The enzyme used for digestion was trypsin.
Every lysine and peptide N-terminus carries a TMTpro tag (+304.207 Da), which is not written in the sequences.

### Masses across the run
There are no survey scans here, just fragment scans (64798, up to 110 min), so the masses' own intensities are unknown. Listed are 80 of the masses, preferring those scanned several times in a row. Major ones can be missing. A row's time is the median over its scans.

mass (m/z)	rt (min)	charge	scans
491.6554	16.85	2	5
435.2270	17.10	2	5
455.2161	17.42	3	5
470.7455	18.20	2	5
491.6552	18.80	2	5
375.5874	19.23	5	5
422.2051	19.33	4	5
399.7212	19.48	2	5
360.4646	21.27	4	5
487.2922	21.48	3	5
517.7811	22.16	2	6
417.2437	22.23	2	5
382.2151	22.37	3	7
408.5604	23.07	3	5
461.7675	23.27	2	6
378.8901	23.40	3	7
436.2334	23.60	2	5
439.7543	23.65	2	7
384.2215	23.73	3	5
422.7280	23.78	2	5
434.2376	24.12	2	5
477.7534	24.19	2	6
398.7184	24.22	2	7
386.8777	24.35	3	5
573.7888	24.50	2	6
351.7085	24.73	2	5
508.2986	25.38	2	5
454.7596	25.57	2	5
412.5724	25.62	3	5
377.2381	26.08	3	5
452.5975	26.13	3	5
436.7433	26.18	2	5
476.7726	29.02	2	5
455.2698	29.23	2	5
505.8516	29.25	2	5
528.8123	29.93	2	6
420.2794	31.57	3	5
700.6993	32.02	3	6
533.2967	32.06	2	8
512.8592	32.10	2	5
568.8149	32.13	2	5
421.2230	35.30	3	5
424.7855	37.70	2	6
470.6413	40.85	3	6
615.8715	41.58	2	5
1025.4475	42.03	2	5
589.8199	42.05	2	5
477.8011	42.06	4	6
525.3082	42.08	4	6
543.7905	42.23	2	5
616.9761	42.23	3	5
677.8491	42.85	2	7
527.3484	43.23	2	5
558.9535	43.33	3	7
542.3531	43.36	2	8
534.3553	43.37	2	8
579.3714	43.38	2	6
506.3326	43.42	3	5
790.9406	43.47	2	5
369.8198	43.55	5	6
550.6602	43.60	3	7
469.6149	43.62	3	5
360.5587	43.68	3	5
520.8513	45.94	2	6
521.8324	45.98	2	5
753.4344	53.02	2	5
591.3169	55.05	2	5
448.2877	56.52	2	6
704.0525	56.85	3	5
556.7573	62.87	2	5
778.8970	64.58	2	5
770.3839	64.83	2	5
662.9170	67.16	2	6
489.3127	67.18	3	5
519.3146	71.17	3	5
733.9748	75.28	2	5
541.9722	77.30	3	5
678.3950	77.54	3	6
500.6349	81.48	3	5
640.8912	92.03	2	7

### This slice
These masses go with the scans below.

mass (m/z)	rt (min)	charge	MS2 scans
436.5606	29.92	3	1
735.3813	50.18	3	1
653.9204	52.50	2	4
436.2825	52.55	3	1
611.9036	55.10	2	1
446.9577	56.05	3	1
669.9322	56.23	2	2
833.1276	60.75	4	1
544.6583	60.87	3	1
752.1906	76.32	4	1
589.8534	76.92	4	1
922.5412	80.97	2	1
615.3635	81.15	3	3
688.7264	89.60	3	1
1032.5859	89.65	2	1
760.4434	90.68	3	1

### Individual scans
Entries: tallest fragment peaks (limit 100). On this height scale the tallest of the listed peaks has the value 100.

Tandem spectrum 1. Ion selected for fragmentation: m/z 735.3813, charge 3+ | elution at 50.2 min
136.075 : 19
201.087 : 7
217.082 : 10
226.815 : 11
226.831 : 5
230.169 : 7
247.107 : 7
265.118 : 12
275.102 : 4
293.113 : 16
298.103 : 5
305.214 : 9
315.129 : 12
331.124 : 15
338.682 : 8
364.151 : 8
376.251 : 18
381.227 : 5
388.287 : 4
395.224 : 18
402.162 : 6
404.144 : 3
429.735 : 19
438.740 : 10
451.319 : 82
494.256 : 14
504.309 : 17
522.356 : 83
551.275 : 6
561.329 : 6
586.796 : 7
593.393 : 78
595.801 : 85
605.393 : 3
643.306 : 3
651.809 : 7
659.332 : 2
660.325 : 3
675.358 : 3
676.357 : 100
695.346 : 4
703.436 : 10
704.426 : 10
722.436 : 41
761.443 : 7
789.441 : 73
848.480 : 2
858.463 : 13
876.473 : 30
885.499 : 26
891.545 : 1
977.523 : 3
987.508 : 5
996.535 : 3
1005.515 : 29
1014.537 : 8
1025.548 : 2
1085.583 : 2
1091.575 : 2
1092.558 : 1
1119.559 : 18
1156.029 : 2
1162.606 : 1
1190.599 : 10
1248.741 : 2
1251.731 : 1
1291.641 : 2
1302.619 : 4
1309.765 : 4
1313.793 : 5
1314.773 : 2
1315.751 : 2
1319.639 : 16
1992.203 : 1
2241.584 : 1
Fragment ions: 451.319 (y1+ +K), 522.356 (y2+ +A), 593.393 (y3+ +A), 722.436 (y4+ +E), 885.499 (y5+ +Y), 1014.537 (y6+ +E), 1085.583 (y7+ +A), 376.251 (b1+ +A), 504.309 (b2+ +Q), 561.329 (b3+ +G), 676.357 (b4+ +D), 789.441 (b5+ +I), 876.473 (b6+ +S), 1005.515 (b7+ +E), 1119.559 (b8+ +N), 1190.599 (b9+ +A), 1319.639 (b10+ +E), 704.426 (y4-H2O+), 996.535 (y6-H2O+), 659.332 (b4-NH3+), 858.463 (b6-H2O+), 987.508 (b7-H2O+), 1302.619 (b10-NH3+), 761.443 (a5+), 848.480 (a6+), 977.523 (a7+), 1162.606 (a9+), 1291.641 (a10+), 201.087 (int(AE)), 217.082 (int(SE)), 265.118 (int(EY-CO)), 275.102 (int(EY-H2O)), 293.113 (int(EY)), 315.129 (int(ENA)), 331.124 (int(SEN)), 364.151 (int(AEY)), 402.162 (int(SENA)), 136.075 (immonium Y), 305.214 (cleaved tag)
Matches:
1. AQGDISENAEYEAAK, probability 99%

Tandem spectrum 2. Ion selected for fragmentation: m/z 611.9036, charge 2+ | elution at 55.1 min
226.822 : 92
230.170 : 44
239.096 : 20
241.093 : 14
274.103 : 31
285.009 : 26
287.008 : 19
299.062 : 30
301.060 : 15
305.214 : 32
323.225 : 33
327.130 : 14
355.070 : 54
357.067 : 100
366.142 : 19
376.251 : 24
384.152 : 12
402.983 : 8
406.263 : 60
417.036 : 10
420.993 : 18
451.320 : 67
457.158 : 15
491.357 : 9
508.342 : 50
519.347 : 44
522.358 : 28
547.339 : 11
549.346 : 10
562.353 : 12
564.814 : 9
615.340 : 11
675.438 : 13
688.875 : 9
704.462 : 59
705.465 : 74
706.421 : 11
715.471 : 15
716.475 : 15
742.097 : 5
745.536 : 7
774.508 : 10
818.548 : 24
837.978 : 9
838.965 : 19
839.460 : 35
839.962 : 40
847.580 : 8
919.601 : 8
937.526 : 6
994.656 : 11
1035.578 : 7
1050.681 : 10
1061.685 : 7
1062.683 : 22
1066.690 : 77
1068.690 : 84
Fragment ions: none made
Matches: unidentified

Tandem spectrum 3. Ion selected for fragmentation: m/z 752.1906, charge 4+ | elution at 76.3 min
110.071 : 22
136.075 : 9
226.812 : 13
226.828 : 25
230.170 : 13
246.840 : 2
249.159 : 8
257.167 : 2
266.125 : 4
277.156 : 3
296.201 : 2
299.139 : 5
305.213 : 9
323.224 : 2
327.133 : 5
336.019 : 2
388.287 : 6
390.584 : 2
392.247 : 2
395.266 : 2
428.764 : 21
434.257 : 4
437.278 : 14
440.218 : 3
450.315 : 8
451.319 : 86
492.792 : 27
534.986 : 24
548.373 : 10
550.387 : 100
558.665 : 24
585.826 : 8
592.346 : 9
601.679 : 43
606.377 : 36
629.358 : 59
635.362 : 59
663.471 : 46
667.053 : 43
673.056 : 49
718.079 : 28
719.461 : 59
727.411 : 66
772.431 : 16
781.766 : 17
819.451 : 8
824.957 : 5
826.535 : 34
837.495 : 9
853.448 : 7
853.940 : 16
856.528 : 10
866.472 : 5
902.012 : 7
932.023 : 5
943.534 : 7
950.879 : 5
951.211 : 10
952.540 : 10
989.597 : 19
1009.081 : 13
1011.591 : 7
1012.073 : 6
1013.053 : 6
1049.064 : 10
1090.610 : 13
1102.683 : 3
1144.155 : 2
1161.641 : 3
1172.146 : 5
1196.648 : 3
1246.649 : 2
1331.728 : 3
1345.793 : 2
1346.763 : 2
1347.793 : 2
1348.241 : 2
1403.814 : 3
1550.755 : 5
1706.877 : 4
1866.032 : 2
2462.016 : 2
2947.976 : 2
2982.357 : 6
Fragment ions: 451.319 (y1+ +K), 550.387 (y2+ +V), 663.471 (y3+ +I), 826.535 (y4+ +Y), 989.597 (y5+ +Y), 1102.683 (y6+ +L), 1403.814 (y9+ +AET), 1011.591 (y12++ +GEK), 1144.155 (y14++ +HQ), 392.247 (b1+ +S), 606.377 (b3+ +TL), 719.461 (b4+ +I), 856.528 (b5+ +H), 428.764 (b5++), 492.792 (b6++ +Q), 585.826 (b8++ +GE), 534.986 (b9+++ +K), 837.495 (b10++ +A), 558.665 (b10+++), 902.012 (b11++ +E), 601.679 (b11+++), 952.540 (b12++ +T), 635.362 (b12+++), 1009.081 (b13++ +L), 673.056 (b13+++), 1090.610 (b14++ +Y), 727.411 (b14+++), 1172.146 (b15++ +Y), 781.766 (b15+++), 943.534 (b12-H2O++), 249.159 (int(LY-CO)), 266.125 (int(HQ)), 277.156 (int(LY)), 299.139 (int(YY-CO)), 327.133 (int(YY)), 440.218 (int(LYY)), 110.071 (immonium H), 136.075 (immonium Y), 305.213 (cleaved tag)
Matches:
1. STLIHQGEKAETLYYIVK, probability 99%

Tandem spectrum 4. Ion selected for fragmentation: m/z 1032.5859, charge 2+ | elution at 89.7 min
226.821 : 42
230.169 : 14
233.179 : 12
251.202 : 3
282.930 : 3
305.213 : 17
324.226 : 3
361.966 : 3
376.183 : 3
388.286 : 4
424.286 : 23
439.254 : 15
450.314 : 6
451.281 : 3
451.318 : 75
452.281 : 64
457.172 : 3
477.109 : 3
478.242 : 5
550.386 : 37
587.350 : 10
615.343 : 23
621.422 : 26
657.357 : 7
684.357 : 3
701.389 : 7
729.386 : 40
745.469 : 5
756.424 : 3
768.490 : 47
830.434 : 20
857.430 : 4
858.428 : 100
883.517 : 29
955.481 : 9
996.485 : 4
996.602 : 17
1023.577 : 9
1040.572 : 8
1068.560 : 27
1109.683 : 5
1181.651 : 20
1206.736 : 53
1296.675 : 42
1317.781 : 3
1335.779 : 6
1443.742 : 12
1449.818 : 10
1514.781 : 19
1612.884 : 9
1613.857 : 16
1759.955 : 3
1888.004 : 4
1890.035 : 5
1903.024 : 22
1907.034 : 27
Fragment ions: 451.318 (y1+ +K), 550.386 (y2+ +V), 621.422 (y3+ +A), 768.490 (y4+ +F), 883.517 (y5+ +D), 996.602 (y6+ +L), 1109.683 (y7+ +L), 1206.736 (y8+ +P), 1335.779 (y9+ +E), 1449.818 (y10+ +N), 1612.884 (y11+ +Y), 452.281 (b1+ +F), 615.343 (b2+ +Y), 729.386 (b3+ +N), 858.428 (b4+ +E), 955.481 (b5+ +P), 1068.560 (b6+ +L), 1181.651 (b7+ +L), 1296.675 (b8+ +D), 1443.742 (b9+ +F), 1514.781 (b10+ +A), 1613.857 (b11+ +V), 424.286 (a1+), 587.350 (a2+), 701.389 (a3+), 830.434 (a4+), 1040.572 (a6+), 1023.577 (prec-H2O++), 324.226 (int(PLL)), 376.183 (int(LDF)), 439.254 (int(PLLD)), 657.357 (int(PLLDFA)), 305.213 (cleaved tag)
Matches:
1. FYNEPLLDFAVK, probability 99%

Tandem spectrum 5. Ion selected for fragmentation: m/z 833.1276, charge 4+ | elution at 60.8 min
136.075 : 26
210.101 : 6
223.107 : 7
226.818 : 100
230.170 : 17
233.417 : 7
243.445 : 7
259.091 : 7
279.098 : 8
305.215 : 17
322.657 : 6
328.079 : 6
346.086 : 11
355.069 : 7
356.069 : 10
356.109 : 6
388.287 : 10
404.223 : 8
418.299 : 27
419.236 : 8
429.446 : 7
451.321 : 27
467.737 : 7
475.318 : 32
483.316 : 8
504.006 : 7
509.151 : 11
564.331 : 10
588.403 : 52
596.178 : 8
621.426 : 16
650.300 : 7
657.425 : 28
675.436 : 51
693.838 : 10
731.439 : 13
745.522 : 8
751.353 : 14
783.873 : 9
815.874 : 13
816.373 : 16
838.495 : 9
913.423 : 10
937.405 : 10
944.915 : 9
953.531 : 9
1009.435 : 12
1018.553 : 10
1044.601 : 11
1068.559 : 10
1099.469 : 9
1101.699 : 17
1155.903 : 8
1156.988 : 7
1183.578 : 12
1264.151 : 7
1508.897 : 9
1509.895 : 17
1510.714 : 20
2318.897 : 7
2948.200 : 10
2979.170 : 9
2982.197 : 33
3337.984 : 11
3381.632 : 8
Fragment ions: 693.838 (y8++), 751.353 (y9++ +D), 815.874 (y10++ +E), 944.915 (y12++ +EE), 1009.435 (y13++ +E), 418.299 (b1+ +L), 475.318 (b2+ +G), 588.403 (b3+ +L), 675.436 (b4+ +S), 838.495 (b5+ +Y), 953.531 (b6+ +D), 1068.559 (b7+ +D), 1183.578 (b8+ +D), 783.873 (y10-CH4SO++), 657.425 (b4-H2O+), 346.086 (int(DDD)), 509.151 (int(YDDD)), 136.075 (immonium Y), 305.215 (cleaved tag), 816.373 (y10++ iso1)
Matches:
1. LGLSYDDDEEEEEDEKQEDM(+15.99)MR, probability 50%
2. LGLSYDDDEEEEEDEKQEDMM(+15.99)R, probability 45%

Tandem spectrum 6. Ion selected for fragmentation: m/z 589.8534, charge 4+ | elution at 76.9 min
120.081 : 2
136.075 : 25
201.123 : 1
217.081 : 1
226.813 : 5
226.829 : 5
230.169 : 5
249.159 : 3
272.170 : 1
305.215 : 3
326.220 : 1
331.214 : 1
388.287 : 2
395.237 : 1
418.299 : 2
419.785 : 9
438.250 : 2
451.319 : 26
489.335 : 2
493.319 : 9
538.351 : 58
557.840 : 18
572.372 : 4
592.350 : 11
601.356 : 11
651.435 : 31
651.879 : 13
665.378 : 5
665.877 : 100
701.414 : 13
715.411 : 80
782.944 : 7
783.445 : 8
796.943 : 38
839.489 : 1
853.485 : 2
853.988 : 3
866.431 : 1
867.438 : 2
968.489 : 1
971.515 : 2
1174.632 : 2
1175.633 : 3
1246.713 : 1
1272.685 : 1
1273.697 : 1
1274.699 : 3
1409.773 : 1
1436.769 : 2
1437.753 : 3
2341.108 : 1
Fragment ions: 451.319 (y1+ +K), 538.351 (y2+ +S), 651.435 (y3+ +L), 326.220 (y3++), 419.785 (b2++ +TK), 493.319 (b3++ +F), 557.840 (b4++ +E), 601.356 (b5++ +S), 665.877 (b6++ +E), 715.411 (b7++ +V), 796.943 (b8++ +Y), 853.485 (b9++ +I), 592.350 (b5-H2O++), 201.123 (int(LS)), 217.081 (int(ES)), 120.081 (immonium F), 136.075 (immonium Y), 305.215 (cleaved tag), 853.988 (b9++ iso1)
Matches:
1. TKFESEVYILSK, probability 99%

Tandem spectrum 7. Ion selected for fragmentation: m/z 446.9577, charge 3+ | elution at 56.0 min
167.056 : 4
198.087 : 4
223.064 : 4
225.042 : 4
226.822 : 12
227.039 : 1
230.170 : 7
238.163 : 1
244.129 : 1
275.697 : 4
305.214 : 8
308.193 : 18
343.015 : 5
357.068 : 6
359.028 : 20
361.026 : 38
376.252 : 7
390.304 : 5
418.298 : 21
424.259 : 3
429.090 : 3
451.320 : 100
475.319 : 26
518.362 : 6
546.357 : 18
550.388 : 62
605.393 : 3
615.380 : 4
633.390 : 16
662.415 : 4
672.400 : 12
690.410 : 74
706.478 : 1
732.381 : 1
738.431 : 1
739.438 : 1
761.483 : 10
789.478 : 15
Fragment ions: 451.320 (y1+ +K), 550.388 (y2+ +V), 275.697 (y2++), 706.478 (y4+ +GV), 418.298 (b1+ +L), 475.319 (b2+ +G), 546.357 (b3+ +A), 633.390 (b4+ +S), 690.410 (b5+ +G), 789.478 (b6+ +V), 615.380 (b4-H2O+), 672.400 (b5-H2O+), 390.304 (a1+), 518.362 (a3+), 605.393 (a4+), 662.415 (a5+), 761.483 (a6+), 244.129 (int(SGV)), 305.214 (cleaved tag)
Matches:
1. LGASGVVK, probability 99%

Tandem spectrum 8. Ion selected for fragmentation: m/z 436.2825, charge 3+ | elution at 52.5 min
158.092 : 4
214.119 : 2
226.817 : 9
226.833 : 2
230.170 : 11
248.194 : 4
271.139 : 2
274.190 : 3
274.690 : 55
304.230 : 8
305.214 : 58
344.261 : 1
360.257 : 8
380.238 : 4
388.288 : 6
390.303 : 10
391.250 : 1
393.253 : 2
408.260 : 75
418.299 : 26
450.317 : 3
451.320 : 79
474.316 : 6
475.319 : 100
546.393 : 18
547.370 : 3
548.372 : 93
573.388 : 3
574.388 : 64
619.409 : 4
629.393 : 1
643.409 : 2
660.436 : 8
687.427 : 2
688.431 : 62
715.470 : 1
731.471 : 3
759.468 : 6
Fragment ions: 451.320 (y1+ +K), 548.372 (y2+ +P), 274.690 (y2++), 619.409 (y3+ +A), 418.299 (b1+ +I), 475.319 (b2+ +G), 574.388 (b3+ +V), 688.431 (b4+ +N), 759.468 (b5+ +A), 390.303 (a1+), 546.393 (a3+), 660.436 (a4+), 731.471 (a5+), 214.119 (int(VN)), 271.139 (int(GVN)), 305.214 (cleaved tag)
Matches:
1. IGVNAPK, probability 99%

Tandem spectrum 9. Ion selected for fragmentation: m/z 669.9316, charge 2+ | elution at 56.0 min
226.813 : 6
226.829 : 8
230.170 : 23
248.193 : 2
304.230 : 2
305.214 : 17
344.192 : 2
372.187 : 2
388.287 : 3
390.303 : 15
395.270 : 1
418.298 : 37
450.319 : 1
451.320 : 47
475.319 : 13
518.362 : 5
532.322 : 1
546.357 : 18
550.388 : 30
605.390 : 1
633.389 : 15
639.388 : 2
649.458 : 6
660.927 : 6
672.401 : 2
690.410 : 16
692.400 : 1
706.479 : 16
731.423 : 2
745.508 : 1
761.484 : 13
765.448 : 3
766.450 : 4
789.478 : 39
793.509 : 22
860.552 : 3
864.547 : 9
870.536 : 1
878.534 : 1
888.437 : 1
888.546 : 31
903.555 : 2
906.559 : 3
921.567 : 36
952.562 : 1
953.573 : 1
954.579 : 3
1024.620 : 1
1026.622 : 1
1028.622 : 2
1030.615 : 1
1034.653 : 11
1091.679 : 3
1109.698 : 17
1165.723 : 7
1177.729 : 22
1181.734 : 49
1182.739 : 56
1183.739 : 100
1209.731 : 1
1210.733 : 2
The same neutral mass as scan 7, in a different charge state and at about the same time. Recurring here: that scan's b2+, b3+, b4+, b5+, b6+, y1+, y2+ and y4+.
Fragment ions: 451.320 (y1+ +K), 550.388 (y2+ +V), 649.458 (y3+ +V), 706.479 (y4+ +G), 793.509 (y5+ +S), 864.547 (y6+ +A), 921.567 (y7+ +G), 418.298 (b1+ +L), 475.319 (b2+ +G), 546.357 (b3+ +A), 633.389 (b4+ +S), 690.410 (b5+ +G), 789.478 (b6+ +V), 888.546 (b7+ +V), 903.555 (y7-H2O+), 672.401 (b5-H2O+), 870.536 (b7-H2O+), 390.303 (a1+), 518.362 (a3+), 605.390 (a4+), 761.484 (a6+), 860.552 (a7+), 660.927 (prec-H2O++), 305.214 (cleaved tag)
Matches:
1. LGASGVVK, probability 99%

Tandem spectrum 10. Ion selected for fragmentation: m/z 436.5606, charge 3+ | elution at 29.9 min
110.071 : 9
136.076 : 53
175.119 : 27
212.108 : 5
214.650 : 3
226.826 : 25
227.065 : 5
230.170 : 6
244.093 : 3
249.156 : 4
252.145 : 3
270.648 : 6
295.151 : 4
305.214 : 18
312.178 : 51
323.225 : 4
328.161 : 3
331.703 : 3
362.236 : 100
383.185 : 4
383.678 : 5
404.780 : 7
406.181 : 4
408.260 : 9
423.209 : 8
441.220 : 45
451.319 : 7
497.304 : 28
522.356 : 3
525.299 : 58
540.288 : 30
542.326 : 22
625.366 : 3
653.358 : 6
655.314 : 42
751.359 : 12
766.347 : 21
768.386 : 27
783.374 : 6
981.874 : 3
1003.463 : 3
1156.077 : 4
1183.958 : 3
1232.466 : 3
Fragment ions: 175.119 (y1+ +R), 312.178 (y2+ +H), 441.220 (y3+ +E), 540.288 (y4+ +V), 270.648 (y4++), 655.314 (y5+ +D), 328.161 (y5++), 783.374 (y6+ +Q), 362.236 (b1+ +G), 525.299 (b2+ +Y), 653.358 (b3+ +Q), 768.386 (b4+ +D), 295.151 (y2-NH3+), 423.209 (y3-H2O+), 212.108 (y3-H2O++), 766.347 (y6-NH3+), 383.185 (y6-H2O++), 383.678 (y6-NH3++), 751.359 (b4-NH3+), 497.304 (a2+), 625.366 (a3+), 244.093 (int(QD)), 110.071 (immonium H), 136.076 (immonium Y), 305.214 (cleaved tag)
Matches:
1. GYQDVEHR, probability 99%

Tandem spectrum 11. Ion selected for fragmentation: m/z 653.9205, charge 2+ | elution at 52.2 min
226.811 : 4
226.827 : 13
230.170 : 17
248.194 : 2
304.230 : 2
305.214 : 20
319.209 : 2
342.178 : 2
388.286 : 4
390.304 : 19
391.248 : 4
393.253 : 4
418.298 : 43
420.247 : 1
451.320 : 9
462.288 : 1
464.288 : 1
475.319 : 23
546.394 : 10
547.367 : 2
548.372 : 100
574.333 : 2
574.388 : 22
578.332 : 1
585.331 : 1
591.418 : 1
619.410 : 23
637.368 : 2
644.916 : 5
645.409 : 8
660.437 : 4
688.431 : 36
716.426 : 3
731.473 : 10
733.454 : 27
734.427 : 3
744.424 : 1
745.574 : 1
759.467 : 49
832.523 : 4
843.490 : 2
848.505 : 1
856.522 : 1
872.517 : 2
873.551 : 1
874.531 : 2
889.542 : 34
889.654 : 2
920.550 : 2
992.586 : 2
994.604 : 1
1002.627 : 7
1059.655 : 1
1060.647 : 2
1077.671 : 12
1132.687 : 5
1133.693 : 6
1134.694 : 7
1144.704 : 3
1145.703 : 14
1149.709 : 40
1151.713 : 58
Same neutral mass as scan 8, in a different charge state and at about the same time. Shared peaks include scan 8's b1+, b2+, b3+, b4+, b5+, y1+, y2+ and y3+.
Fragment ions: 451.320 (y1+ +K), 548.372 (y2+ +P), 619.410 (y3+ +A), 733.454 (y4+ +N), 832.523 (y5+ +V), 889.542 (y6+ +G), 418.298 (b1+ +I), 475.319 (b2+ +G), 574.388 (b3+ +V), 688.431 (b4+ +N), 759.467 (b5+ +A), 856.522 (b6+ +P), 716.426 (y4-NH3+), 872.517 (y6-NH3+), 390.304 (a1+), 546.394 (a3+), 660.437 (a4+), 731.473 (a5+), 644.916 (prec-H2O++), 645.409 (prec-NH3++), 342.178 (int(GVNA)), 305.214 (cleaved tag)
Matches:
1. IGVNAPK, probability 99%

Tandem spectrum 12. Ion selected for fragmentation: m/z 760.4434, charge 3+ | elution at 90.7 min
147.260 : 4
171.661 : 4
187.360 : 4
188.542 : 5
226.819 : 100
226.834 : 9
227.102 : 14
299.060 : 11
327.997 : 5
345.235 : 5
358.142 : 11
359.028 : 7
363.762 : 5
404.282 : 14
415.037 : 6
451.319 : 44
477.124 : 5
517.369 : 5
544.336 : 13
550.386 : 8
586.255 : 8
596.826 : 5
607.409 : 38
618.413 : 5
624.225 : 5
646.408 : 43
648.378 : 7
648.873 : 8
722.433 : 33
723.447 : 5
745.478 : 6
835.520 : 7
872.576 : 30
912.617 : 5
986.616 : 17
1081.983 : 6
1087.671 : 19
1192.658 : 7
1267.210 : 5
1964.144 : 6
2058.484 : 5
Fragment ions: 451.319 (y1+ +K), 550.386 (y2+ +V), 607.409 (y3+ +G), 722.433 (y4+ +N(+0.98)), 835.520 (y5+ +L), 1192.658 (y8+ +PEM), 596.826 (y8++), 404.282 (b1+ +V), 517.369 (b2+ +L), 646.408 (b3+ +E), 872.576 (b5+ +LI), 986.616 (b6+ +N), 1087.671 (b7+ +T), 618.413 (a3+), 227.102 (int(PE)), 358.142 (int(PEM)), 586.255 (int(PEMLN(+0.98)))
Matches:
1. VLELINTPEMLN(+0.98)GVK, probability 99%

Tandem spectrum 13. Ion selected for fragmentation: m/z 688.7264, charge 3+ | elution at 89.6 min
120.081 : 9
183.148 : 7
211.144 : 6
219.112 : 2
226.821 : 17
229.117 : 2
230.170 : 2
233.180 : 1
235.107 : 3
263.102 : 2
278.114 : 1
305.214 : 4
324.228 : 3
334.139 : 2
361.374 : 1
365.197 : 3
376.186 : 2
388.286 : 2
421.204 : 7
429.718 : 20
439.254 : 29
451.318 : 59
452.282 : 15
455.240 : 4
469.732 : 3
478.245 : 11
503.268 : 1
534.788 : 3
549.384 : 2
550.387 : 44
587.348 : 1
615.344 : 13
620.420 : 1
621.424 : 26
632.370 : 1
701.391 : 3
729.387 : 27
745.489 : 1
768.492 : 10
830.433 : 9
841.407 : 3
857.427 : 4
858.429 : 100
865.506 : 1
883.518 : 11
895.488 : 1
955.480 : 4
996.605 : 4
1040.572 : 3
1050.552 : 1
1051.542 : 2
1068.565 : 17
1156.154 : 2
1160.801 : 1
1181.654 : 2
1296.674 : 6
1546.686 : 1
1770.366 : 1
The same neutral mass as scan 4, in a different charge state and at about the same time. Shared peaks include that scan's b7+, b8+, y1+, y2+, y3+, y4+, y5+ and y6+.
Fragment ions: 451.318 (y1+ +K), 550.387 (y2+ +V), 621.424 (y3+ +A), 768.492 (y4+ +F), 883.518 (y5+ +D), 996.605 (y6+ +L), 452.282 (b1+ +F), 615.344 (b2+ +Y), 729.387 (b3+ +N), 858.429 (b4+ +E), 955.480 (b5+ +P), 1068.565 (b6+ +L), 1181.654 (b7+ +L), 1296.674 (b8+ +D), 865.506 (y5-H2O+), 841.407 (b4-NH3+), 1050.552 (b6-H2O+), 1051.542 (b6-NH3+), 587.348 (a2+), 701.391 (a3+), 830.433 (a4+), 1040.572 (a6+), 183.148 (int(PL-CO)), 211.144 (int(PL)), 219.112 (int(FA)), 229.117 (int(LD)), 235.107 (int(DF-CO)), 263.102 (int(DF)), 278.114 (int(YN)), 324.228 (int(PLL)), 334.139 (int(DFA)), 376.186 (int(LDF)), 439.254 (int(PLLD)), 120.081 (immonium F), 305.214 (cleaved tag)
Matches:
1. FYNEPLLDFAVK, probability 99%

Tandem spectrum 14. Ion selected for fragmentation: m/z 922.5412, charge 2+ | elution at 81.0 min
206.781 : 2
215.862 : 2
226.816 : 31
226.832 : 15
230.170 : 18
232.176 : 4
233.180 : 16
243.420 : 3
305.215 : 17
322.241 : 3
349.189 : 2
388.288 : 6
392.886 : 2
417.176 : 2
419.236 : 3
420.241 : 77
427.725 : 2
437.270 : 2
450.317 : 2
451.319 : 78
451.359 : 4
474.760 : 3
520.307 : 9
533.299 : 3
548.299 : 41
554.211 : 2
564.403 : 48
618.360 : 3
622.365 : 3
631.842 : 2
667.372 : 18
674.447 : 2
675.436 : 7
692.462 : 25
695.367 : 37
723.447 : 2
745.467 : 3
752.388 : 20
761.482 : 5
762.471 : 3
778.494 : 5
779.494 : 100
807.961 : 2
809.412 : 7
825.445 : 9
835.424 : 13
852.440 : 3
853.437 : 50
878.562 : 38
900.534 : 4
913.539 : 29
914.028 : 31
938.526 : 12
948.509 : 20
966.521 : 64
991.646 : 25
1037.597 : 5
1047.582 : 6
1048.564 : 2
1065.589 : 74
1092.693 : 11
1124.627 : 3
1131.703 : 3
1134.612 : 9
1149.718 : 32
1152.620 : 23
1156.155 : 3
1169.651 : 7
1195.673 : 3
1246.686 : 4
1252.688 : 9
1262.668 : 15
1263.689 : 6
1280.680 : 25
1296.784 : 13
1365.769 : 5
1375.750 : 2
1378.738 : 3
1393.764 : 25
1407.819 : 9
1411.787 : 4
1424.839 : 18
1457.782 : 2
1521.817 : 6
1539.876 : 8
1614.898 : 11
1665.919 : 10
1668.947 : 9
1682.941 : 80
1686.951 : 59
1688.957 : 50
Fragment ions: 451.319 (y1+ +K), 564.403 (y2+ +L), 692.462 (y3+ +Q), 779.494 (y4+ +S), 878.562 (y5+ +V), 991.646 (y6+ +L), 1092.693 (y7+ +T), 1149.718 (y8+ +G), 1296.784 (y9+ +F), 1424.839 (y10+ +Q), 420.241 (b1+ +D), 548.299 (b2+ +Q), 695.367 (b3+ +F), 752.388 (b4+ +G), 853.437 (b5+ +T), 966.521 (b6+ +L), 1065.589 (b7+ +V), 1152.620 (b8+ +S), 1280.680 (b9+ +Q), 1393.764 (b10+ +L), 674.447 (y3-H2O+), 675.436 (y3-NH3+), 761.482 (y4-H2O+), 762.471 (y4-NH3+), 1131.703 (y8-H2O+), 1407.819 (y10-NH3+), 835.424 (b5-H2O+), 948.509 (b6-H2O+), 1047.582 (b7-H2O+), 1048.564 (b7-NH3+), 1134.612 (b8-H2O+), 1262.668 (b9-H2O+), 1375.750 (b10-H2O+), 520.307 (a2+), 667.372 (a3+), 825.445 (a5+), 938.526 (a6+), 1037.597 (a7+), 1124.627 (a8+), 1252.688 (a9+), 1365.769 (a10+), 913.539 (prec-H2O++), 914.028 (prec-NH3++), 305.215 (cleaved tag)
Matches:
1. DQFGTLVSQLK, probability 99%

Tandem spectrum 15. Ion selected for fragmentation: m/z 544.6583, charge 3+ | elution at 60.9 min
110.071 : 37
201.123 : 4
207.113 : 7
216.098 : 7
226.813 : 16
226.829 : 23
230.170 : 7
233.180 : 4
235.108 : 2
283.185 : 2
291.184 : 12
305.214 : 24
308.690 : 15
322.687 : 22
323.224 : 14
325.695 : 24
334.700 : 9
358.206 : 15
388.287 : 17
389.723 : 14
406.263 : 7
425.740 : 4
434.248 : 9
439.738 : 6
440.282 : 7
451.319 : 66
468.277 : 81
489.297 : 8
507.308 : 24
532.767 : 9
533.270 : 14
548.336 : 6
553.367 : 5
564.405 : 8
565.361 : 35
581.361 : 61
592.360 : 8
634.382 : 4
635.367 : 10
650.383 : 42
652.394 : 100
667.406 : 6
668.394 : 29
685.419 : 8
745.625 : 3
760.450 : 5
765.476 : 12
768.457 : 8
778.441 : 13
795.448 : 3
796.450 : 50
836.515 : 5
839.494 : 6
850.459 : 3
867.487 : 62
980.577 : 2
Fragment ions: 451.319 (y1+ +K), 565.361 (y2+ +N), 283.185 (y2++), 652.394 (y3+ +S), 765.476 (y4+ +I), 836.515 (y5+ +A), 468.277 (b1+ +Y), 581.361 (b2+ +I), 668.394 (b3+ +S), 796.450 (b4+ +Q), 867.487 (b5+ +A), 980.577 (b6+ +I), 548.336 (y2-NH3+), 634.382 (y3-H2O+), 635.367 (y3-NH3+), 650.383 (b3-H2O+), 778.441 (b4-H2O+), 850.459 (b5-NH3+), 440.282 (a1+), 553.367 (a2+), 768.457 (a4+), 839.494 (a5+), 201.123 (int(IS)), 216.098 (int(SQ)), 305.214 (cleaved tag)
Matches:
1. YISQAISNK, probability 99%

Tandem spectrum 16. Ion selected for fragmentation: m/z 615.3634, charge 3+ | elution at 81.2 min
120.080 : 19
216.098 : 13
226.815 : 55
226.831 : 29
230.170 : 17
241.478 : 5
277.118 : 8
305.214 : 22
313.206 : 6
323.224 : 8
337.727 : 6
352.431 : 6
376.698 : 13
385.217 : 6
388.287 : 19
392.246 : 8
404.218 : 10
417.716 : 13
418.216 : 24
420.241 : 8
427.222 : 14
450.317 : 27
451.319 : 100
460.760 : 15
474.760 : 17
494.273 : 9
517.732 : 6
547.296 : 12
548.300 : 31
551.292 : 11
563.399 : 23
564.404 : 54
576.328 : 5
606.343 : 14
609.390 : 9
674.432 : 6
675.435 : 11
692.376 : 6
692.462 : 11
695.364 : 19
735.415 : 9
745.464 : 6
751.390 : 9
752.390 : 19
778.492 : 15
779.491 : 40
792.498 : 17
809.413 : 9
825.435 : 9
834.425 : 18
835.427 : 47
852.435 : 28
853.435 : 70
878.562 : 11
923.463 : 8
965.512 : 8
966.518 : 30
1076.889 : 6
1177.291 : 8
Same neutral mass as scan 14, in a different charge state and at about the same time. Recurring here: scan 14's b4+, b5+, b6+, y1+, y2+, y3+, y4+ and y5+.
Fragment ions: 451.319 (y1+ +K), 564.404 (y2+ +L), 692.462 (y3+ +Q), 779.491 (y4+ +S), 878.562 (y5+ +V), 420.241 (b1+ +D), 548.300 (b2+ +Q), 695.364 (b3+ +F), 752.390 (b4+ +G), 853.435 (b5+ +T), 966.518 (b6+ +L), 675.435 (y3-NH3+), 835.427 (b5-H2O+), 392.246 (a1+), 216.098 (int(SQ)), 120.080 (immonium F), 305.214 (cleaved tag)
Matches:
1. DQFGTLVSQLK, probability 99%

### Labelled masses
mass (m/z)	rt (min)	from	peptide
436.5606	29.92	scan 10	GYQDVEHR
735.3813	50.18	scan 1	AQGDISENAEYEAAK
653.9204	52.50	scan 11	IGVNAPK
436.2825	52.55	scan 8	IGVNAPK
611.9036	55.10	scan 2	not assigned
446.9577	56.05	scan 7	LGASGVVK
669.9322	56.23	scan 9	LGASGVVK
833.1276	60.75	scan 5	LGLSYDDDEEEEEDEKQEDM(+15.99)MR (site uncertain)
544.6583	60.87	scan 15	YISQAISNK
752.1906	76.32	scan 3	STLIHQGEKAETLYYIVK
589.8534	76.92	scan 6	TKFESEVYILSK
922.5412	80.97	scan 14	DQFGTLVSQLK
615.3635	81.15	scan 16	DQFGTLVSQLK
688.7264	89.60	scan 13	FYNEPLLDFAVK
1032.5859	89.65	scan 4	FYNEPLLDFAVK
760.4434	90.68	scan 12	VLELINTPEMLN(+0.98)GVK